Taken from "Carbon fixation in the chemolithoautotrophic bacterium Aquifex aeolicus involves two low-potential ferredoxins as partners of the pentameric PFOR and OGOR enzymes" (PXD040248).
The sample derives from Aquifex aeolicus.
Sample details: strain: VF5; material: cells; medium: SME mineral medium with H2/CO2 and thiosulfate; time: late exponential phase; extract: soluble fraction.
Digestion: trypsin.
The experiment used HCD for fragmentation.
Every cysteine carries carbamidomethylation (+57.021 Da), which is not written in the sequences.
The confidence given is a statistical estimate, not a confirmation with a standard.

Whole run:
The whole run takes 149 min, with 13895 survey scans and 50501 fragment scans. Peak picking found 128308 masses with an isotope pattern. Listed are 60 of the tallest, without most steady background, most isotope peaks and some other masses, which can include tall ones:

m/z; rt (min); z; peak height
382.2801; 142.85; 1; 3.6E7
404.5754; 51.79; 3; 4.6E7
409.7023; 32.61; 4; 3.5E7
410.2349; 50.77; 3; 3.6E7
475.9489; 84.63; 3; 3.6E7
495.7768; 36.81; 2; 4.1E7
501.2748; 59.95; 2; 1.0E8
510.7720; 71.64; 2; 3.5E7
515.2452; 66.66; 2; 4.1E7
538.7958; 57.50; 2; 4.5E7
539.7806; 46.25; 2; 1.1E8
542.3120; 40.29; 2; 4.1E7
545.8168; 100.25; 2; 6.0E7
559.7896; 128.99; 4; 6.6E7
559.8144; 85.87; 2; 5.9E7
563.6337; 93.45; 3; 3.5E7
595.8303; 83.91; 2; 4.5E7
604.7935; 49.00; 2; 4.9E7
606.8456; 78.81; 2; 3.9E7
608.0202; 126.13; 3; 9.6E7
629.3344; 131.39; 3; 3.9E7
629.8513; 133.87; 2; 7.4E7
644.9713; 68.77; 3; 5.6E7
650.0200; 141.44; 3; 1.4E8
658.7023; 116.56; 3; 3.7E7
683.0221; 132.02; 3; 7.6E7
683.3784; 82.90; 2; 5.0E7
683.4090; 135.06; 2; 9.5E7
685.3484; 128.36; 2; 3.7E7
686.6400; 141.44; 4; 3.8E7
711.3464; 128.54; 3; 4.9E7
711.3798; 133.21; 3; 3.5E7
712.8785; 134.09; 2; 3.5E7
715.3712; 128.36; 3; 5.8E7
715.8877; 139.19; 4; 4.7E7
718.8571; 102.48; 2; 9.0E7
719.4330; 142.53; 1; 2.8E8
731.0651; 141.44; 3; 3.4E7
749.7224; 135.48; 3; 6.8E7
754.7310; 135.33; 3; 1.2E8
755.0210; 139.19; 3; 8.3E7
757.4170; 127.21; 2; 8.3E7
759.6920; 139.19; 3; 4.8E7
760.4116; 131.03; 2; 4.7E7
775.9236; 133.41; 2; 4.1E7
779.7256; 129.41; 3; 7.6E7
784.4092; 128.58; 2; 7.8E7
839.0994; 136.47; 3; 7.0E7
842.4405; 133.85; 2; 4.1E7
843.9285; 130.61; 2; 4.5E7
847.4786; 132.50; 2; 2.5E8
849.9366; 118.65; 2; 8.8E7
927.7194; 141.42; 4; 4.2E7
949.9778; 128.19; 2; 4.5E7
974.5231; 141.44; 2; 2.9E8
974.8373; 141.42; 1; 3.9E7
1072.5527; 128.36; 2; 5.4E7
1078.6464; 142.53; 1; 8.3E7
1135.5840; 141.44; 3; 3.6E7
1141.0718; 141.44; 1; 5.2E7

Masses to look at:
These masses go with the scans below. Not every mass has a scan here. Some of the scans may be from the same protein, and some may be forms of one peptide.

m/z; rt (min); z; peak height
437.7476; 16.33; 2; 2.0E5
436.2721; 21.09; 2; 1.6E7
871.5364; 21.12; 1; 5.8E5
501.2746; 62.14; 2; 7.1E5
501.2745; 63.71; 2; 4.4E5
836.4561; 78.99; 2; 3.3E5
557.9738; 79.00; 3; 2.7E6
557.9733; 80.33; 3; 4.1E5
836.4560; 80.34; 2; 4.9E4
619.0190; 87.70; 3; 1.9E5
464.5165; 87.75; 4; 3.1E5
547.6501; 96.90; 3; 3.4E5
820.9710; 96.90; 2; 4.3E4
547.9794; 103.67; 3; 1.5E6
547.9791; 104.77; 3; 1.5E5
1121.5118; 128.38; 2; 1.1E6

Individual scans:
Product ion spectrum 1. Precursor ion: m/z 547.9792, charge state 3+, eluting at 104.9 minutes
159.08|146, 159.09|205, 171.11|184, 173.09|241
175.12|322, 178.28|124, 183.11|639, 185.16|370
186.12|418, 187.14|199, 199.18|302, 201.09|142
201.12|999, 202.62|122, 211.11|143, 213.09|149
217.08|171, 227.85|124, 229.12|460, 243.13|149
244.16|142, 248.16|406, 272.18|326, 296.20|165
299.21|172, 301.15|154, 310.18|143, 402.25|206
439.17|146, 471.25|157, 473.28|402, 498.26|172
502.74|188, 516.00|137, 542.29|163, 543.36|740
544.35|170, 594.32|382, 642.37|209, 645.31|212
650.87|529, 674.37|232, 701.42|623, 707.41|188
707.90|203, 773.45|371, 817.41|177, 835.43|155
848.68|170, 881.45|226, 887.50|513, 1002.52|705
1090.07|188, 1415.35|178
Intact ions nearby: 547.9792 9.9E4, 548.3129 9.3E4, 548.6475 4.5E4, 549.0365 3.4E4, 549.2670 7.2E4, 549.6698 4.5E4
Fragment assignments:
y2 +TK: 248.16
y5++ +PVV: 272.18
y7 +GT: 701.42
y8 +W: 887.50
y9 +N[+0.9840]: 1002.52
y11++ +GK: 594.32
y12++ +L: 650.87
y13++ +I: 707.41
b2 +EV: 229.12
b2-H2O: 211.11
a2: 201.12
GT internal: 159.08
LG internal: 171.11
GK internal: 186.12
PVV internal: 296.20
LGK internal: 299.21
GKN[+0.9840] internal: 301.15
immonium W: 159.09
Sequence: EVILGKN[+0.9840]WGTPVVTK
Assignment confidence: very strong, 99%

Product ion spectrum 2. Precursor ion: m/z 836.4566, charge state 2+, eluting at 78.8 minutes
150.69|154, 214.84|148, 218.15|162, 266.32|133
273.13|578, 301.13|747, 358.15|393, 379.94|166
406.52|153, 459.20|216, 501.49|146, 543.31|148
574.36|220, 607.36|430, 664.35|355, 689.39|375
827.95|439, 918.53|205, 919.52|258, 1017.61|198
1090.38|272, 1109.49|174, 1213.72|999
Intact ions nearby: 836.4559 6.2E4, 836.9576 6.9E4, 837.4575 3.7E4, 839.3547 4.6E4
Fragment assignments:
y2 +AK: 218.15
y6: 574.36
y7 +D: 689.39
y9 +TK: 918.53
y12 +PVV: 1213.72
y12++: 607.36
b2 +NW: 301.13
b3 +G: 358.15
b4 +T: 459.20
a2: 273.13
p-NH3++: 827.95
Sequence: NWGTPVVTKDGVTVAK
Assignment confidence: very strong, 99%

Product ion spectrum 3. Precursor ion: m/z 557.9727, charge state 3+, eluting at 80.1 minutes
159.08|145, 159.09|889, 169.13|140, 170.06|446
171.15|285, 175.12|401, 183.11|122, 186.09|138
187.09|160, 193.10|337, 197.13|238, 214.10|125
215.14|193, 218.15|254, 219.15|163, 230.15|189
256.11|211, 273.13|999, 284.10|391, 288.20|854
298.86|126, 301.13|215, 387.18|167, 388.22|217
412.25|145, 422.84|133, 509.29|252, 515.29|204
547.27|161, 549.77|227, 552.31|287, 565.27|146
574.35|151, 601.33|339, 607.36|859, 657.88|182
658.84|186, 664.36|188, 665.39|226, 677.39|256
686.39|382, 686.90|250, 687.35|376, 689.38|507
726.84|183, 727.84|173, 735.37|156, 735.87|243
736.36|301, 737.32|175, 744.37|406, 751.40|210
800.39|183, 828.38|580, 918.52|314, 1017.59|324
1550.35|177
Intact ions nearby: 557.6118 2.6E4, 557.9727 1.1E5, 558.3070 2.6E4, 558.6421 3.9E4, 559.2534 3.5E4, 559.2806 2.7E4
Same neutral mass as scan 2, at another charge. Recurring here: that scan's b2, y2, y6, y7, y9 and y12++.
Fragment assignments:
y2 +AK: 218.15
y6: 574.35
y7 +D: 689.38
y9 +TK: 918.52
y10 +V: 1017.59
y10++: 509.29
y12++ +PV: 607.36
y13++ +T: 657.88
y14++ +G: 686.39
b2 +NW: 301.13
b10++: 549.77
y14-H2O++: 677.39
b2-NH3: 284.10
a2: 273.13
immonium W: 159.09
Sequence: NWGTPVVTKDGVTVAK
Assignment confidence: very strong, 99%

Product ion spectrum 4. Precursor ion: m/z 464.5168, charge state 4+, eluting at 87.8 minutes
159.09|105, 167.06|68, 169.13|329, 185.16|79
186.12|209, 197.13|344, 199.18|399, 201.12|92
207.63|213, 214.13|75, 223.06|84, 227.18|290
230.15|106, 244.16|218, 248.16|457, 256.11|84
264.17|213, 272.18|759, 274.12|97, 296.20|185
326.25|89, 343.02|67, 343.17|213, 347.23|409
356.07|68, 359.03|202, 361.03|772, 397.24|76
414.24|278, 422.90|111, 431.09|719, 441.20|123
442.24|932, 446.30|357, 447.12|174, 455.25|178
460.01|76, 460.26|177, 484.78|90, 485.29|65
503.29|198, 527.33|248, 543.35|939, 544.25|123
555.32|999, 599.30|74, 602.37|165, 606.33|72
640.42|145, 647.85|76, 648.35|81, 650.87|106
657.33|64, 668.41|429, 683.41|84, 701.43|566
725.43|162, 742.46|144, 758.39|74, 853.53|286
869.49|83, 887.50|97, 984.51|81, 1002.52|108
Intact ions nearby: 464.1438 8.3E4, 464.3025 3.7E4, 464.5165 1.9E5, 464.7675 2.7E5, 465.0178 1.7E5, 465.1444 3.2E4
Relative to scan 1, the neutral mass is about 213.12 Da heavier. Recurring here: scan 1's y2, y5++, y8, y9 and y12++. Moved by the same mass: scan 1's b2 to 442.24 (b4 here).
Fragment assignments:
y2 +TK: 248.16
y3 +V: 347.23
y4 +V: 446.30
y5 +P: 543.35
y5++: 272.18
y8 +WGT: 887.50
y9 +N[+0.9840]: 1002.52
y12++ +LGK: 650.87
b2 +GR: 214.13
b3 +E: 343.17
b4 +V: 442.24
b5 +I: 555.32
b6 +L: 668.41
b7 +G: 725.43
b8 +K: 853.53
b9++ +N[+0.9840]: 484.78
b11++ +WG: 606.33
y2-H2O: 230.15
y7-H2O: 683.41
y8-H2O: 869.49
y9-H2O: 984.51
b12-H2O++: 647.85
a4: 414.24
a5: 527.33
a6: 640.42
p-H2O++++: 460.01
p-NH3++++: 460.26
PV-CO internal: 169.13
GK internal: 186.12
PV internal: 197.13
IL-CO internal: 199.18
VT internal: 201.12
IL internal: 227.18
PVV internal: 296.20
VIL internal: 326.25
TPVV internal: 397.24
immonium W: 159.09
b12-H2O++ isotope: 648.35
Sequence: GREVILGKN[+0.9840]WGTPVVTK
Assignment confidence: very strong, 99%

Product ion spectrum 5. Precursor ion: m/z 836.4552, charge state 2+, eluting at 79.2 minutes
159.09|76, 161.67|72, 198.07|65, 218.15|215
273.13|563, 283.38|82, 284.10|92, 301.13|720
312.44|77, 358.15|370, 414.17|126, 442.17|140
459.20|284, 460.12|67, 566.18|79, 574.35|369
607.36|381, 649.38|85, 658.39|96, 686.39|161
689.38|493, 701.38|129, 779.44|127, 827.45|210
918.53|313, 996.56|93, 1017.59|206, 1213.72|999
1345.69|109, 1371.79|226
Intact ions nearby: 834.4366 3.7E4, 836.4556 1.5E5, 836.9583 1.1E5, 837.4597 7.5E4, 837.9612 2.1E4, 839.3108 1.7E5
The same neutral mass as scan 3, in a different charge state. Recurring here: scan 3's b2, y2, y6, y7, y9, y10, y12++ and y14++.
Fragment assignments:
y2 +AK: 218.15
y6: 574.35
y7 +D: 689.38
y9 +TK: 918.53
y10 +V: 1017.59
y12 +PV: 1213.72
y12++: 607.36
y14 +GT: 1371.79
y14++: 686.39
y15++ +W: 779.44
b2 +NW: 301.13
b3 +G: 358.15
b4 +T: 459.20
b2-NH3: 284.10
b4-NH3: 442.17
a2: 273.13
p-H2O++: 827.45
immonium W: 159.09
Sequence: NWGTPVVTKDGVTVAK
Assignment confidence: very strong, 99%

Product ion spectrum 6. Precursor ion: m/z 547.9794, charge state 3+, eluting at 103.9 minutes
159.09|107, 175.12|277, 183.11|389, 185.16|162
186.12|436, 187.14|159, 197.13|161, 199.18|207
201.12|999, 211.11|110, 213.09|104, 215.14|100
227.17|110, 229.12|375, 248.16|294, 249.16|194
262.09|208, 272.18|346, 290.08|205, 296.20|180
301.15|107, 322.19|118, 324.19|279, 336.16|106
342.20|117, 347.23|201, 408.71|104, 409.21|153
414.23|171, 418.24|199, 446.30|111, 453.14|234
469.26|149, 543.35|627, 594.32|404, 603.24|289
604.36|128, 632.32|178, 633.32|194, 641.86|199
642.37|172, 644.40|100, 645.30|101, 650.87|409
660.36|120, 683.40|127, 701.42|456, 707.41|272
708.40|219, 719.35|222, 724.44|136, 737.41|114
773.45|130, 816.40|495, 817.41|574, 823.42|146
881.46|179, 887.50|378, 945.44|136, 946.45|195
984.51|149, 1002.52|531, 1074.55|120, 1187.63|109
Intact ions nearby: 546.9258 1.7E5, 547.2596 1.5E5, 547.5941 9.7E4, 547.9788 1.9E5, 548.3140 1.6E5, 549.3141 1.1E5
Same precursor as scan 1. Recurring here: that scan's y2, y5++, y7, y8, y9, y11++, y12++ and y13++.
Fragment assignments:
y2 +TK: 248.16
y3 +V: 347.23
y4 +V: 446.30
y5 +P: 543.35
y5++: 272.18
y6 +T: 644.40
y7 +G: 701.42
y8 +W: 887.50
y9 +N[+0.9840]: 1002.52
y11 +GK: 1187.63
y11++: 594.32
y12++ +L: 650.87
y13++ +I: 707.41
b2 +EV: 229.12
b3 +I: 342.20
y4-NH3++: 215.14
y7-H2O: 683.40
y9-H2O: 984.51
y12-H2O++: 641.86
b2-H2O: 211.11
b3-H2O: 324.19
b7-H2O: 737.41
a2: 201.12
GK internal: 186.12
PV internal: 197.13
IL-CO internal: 199.18
IL internal: 227.17
PVV internal: 296.20
GKN[+0.9840] internal: 301.15
LGKN[+0.9840] internal: 414.23
immonium W: 159.09
Sequence: EVILGKN[+0.9840]WGTPVVTK
Assignment confidence: very strong, 99%

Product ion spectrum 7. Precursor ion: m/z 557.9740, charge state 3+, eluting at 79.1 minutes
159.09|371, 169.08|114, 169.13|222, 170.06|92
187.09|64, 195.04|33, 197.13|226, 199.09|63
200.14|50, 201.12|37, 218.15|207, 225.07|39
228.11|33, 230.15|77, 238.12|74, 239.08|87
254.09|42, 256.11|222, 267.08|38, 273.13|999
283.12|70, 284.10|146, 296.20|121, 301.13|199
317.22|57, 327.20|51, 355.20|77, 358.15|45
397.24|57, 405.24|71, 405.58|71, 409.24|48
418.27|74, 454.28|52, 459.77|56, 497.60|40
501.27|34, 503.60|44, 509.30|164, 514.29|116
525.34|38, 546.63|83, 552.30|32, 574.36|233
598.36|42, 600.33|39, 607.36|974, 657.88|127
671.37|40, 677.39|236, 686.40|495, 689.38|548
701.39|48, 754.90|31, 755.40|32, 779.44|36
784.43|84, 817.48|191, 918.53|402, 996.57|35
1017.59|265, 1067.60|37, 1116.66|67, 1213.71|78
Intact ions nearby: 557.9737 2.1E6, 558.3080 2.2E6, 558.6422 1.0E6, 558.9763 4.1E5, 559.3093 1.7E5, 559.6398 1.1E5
Same neutral mass as scan 2, in a different charge state and at about the same time. The peaks in common include that scan's b2, b3, y2, y6, y7, y9, y12 and y12++.
Fragment assignments:
y2 +AK: 218.15
y3 +V: 317.22
y4 +T: 418.27
y6 +GV: 574.36
y7 +D: 689.38
y8 +K: 817.48
y8++: 409.24
y9 +T: 918.53
y9++: 459.77
y10 +V: 1017.59
y10++: 509.30
y11 +V: 1116.66
y12 +P: 1213.71
y12++: 607.36
y13++ +T: 657.88
y14++ +G: 686.40
y15++ +W: 779.44
b2 +NW: 301.13
b3 +G: 358.15
y2-H2O: 200.14
y2-NH3: 201.12
y7-H2O: 671.37
y12-H2O++: 598.36
y14-H2O++: 677.39
b2-H2O: 283.12
b2-NH3: 284.10
a2: 273.13
p-NH3+++: 552.30
PV-CO internal: 169.13
PV internal: 197.13
TK internal: 230.15
PVV internal: 296.20
GTPV internal: 355.20
TPVV internal: 397.24
PVVTK internal: 525.34
immonium W: 159.09
Sequence: NWGTPVVTKDGVTVAK
Assignment confidence: very strong, 99%

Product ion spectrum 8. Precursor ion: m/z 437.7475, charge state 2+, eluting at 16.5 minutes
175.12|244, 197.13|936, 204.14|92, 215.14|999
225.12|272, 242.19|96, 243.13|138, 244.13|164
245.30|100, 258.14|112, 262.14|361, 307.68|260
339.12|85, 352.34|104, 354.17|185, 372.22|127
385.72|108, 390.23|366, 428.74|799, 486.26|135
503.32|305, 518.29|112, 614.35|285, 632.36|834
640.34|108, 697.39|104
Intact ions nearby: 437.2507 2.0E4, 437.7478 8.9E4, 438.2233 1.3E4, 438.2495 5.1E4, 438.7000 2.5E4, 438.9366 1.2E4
Fragment assignments:
y2 +DK: 262.14
y3 +K: 390.23
y4 +L: 503.32
y5 +E: 632.36
b2 +EI: 243.13
y2-H2O: 244.13
y3-H2O: 372.22
y5-H2O: 614.35
y5-H2O++: 307.68
b2-H2O: 225.12
b3-H2O: 354.17
a2: 215.14
p-H2O++: 428.74
LK internal: 242.19
ELKD internal: 486.26
Sequence: EIELKDK
Assignment confidence: moderate, 80%
Lower-ranked matches: another sequence or form (very weak, 20%)

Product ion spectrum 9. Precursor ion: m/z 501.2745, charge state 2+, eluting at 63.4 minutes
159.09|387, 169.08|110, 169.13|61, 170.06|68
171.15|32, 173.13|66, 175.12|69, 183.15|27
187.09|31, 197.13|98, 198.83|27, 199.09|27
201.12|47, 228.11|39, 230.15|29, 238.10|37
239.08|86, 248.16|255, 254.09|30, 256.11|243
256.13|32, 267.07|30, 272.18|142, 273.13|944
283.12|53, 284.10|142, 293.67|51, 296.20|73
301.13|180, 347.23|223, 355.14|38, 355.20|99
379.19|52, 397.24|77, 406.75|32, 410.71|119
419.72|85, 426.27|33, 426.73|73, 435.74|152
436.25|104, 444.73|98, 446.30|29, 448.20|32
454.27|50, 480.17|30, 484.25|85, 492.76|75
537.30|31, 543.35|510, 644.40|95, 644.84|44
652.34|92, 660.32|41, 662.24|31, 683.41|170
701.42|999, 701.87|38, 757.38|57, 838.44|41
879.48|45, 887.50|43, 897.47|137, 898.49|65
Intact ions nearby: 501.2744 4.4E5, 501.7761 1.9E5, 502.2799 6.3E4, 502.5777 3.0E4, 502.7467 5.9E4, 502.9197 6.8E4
Compared with scan 5, the neutral mass is about 670.36 Da lighter. The peaks in common include that scan's b2. Shifted by that mass, divided by the ion's charge: scan 5's y9 to 248.16 (y2 here), y10 to 347.23 (y3 here), y12 to 543.35 (y5 here), y12++ to 272.18 (y5++ here), y14 to 701.42 (y7 here).
Fragment assignments:
y2 +TK: 248.16
y3 +V: 347.23
y4 +V: 446.30
y5 +P: 543.35
y5++: 272.18
y6 +T: 644.40
y7 +G: 701.42
y8 +W: 887.50
b2 +NW: 301.13
y2-H2O: 230.15
y7-H2O: 683.41
y8-NH3++: 435.74
b2-H2O: 283.12
b2-NH3: 284.10
a2: 273.13
p-NH3++: 492.76
PV-CO internal: 169.13
VT-CO internal: 173.13
PV internal: 197.13
VT internal: 201.12
GTP internal: 256.13
PVV internal: 296.20
GTPV internal: 355.20
TPVV internal: 397.24
immonium W: 159.09
Sequence: NWGTPVVTK
Assignment confidence: very strong, 99%

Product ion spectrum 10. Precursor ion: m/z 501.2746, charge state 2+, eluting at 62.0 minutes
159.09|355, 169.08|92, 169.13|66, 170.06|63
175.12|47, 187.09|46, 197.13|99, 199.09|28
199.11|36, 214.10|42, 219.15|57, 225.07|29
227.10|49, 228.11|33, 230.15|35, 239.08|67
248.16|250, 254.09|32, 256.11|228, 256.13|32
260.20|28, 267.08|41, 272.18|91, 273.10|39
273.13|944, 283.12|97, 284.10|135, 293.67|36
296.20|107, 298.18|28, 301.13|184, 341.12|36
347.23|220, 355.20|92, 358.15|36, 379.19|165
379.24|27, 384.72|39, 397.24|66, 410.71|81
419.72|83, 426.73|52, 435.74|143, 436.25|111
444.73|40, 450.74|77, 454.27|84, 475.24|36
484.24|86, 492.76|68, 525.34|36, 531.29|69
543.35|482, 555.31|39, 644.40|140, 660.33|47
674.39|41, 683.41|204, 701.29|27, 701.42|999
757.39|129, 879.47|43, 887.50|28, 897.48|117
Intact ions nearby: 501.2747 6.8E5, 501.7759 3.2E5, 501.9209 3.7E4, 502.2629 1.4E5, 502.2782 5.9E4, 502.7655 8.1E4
Same precursor as scan 9. Shared peaks include scan 9's b2, y2, y3, y5, y5++, y6, y7 and y8.
Fragment assignments:
y2 +TK: 248.16
y3 +V: 347.23
y5 +PV: 543.35
y5++: 272.18
y6 +T: 644.40
y7 +G: 701.42
y8 +W: 887.50
b2 +NW: 301.13
b3 +G: 358.15
y2-H2O: 230.15
y5-H2O: 525.34
y7-H2O: 683.41
y8-NH3++: 435.74
b2-H2O: 283.12
b2-NH3: 284.10
b3-NH3: 341.12
a2: 273.13
p-NH3++: 492.76
PV-CO internal: 169.13
PV internal: 197.13
TP internal: 199.11
GTP internal: 256.13
PVV internal: 296.20
TPV internal: 298.18
GTPV internal: 355.20
TPVV internal: 397.24
immonium W: 159.09
Sequence: NWGTPVVTK
Assignment confidence: very strong, 99%

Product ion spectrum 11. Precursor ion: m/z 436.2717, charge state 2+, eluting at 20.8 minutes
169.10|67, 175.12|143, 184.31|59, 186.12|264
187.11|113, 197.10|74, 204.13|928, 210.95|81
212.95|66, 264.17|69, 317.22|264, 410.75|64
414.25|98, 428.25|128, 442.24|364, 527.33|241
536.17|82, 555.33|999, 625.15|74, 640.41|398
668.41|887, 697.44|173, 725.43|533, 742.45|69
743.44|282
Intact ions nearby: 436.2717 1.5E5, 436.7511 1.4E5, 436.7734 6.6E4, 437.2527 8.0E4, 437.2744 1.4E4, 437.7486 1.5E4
Against scan 4, this peptide measures about 983.51 Da lighter. Recurring here: that scan's b4, b5, b6 and b7.
Fragment assignments:
y2 +GK: 204.13
y3 +L: 317.22
b4: 442.24
b5 +I: 555.33
b6 +L: 668.41
b7 +G: 725.43
y2-H2O: 186.12
y2-NH3: 187.11
b2-NH3: 197.10
a4: 414.25
a5: 527.33
a6: 640.41
a7: 697.44
Sequence: GREVILGK
Assignment confidence: very strong, 98%

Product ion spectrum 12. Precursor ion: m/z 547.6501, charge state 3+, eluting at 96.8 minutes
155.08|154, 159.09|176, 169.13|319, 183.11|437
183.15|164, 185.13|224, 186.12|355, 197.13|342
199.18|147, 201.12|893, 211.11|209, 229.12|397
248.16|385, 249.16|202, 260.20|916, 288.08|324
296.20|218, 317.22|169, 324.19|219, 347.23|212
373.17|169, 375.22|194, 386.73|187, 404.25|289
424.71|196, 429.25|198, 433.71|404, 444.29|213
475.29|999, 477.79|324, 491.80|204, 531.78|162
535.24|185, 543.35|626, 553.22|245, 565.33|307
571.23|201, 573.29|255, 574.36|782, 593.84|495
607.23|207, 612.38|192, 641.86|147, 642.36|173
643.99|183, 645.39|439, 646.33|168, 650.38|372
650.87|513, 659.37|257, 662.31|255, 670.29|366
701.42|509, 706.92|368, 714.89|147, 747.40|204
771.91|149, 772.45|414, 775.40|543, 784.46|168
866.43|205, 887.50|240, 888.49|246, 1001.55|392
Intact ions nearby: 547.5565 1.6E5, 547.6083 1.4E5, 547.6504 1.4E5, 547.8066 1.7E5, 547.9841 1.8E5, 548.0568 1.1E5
Relative to scan 1, the neutral mass is about 0.99 Da lighter. The peaks in common include scan 1's b2, y2, y7 and y8. Shifted by that mass, divided by the ion's charge: that scan's y9 to 1001.55, y11++ to 593.84, y12++ to 650.38, y13++ to 706.92.
Fragment assignments:
y2 +TK: 248.16
y3 +V: 347.23
y5 +PV: 543.35
y7 +GT: 701.42
y8 +W: 887.50
y9 +N: 1001.55
y10++ +K: 565.33
y11++ +G: 593.84
y12++ +L: 650.38
y13++ +I: 706.92
b2 +EV: 229.12
y12-NH3++: 641.86
b2-H2O: 211.11
b3-H2O: 324.19
a2: 201.12
PVV internal: 296.20
immonium W: 159.09
y12-NH3++ isotope: 642.36
Sequence: EVILGKNWGTPVVTK
Assignment confidence: very strong, 99%

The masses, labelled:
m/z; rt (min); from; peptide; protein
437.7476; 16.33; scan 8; EIELKDK (uncertain); groEL, if the peptide is right
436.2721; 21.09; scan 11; GREVILGK; groEL
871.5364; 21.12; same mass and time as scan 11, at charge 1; GREVILGK; groEL
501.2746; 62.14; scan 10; NWGTPVVTK; groEL
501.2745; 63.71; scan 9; NWGTPVVTK; groEL
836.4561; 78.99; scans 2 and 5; NWGTPVVTKDGVTVAK; groEL
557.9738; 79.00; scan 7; NWGTPVVTKDGVTVAK; groEL
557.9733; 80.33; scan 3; NWGTPVVTKDGVTVAK; groEL
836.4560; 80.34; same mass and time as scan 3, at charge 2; NWGTPVVTKDGVTVAK; groEL
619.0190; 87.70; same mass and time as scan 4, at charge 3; GREVILGKN[+0.9840]WGTPVVTK; groEL
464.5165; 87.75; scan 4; GREVILGKN[+0.9840]WGTPVVTK; groEL
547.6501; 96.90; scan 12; EVILGKNWGTPVVTK; groEL
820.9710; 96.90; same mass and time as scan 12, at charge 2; EVILGKNWGTPVVTK; groEL
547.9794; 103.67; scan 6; EVILGKN[+0.9840]WGTPVVTK; groEL
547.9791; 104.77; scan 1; EVILGKN[+0.9840]WGTPVVTK; groEL
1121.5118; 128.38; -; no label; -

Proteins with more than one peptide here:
- Scans 1, 2, 3, 4, 5, 6, 7, 9, 10, 11 and 12: 5 peptides of Chaperonin GroEL (groEL, O67943). These scans cover residues 35-58 of its 545 residues. Scan 8 may belong here too.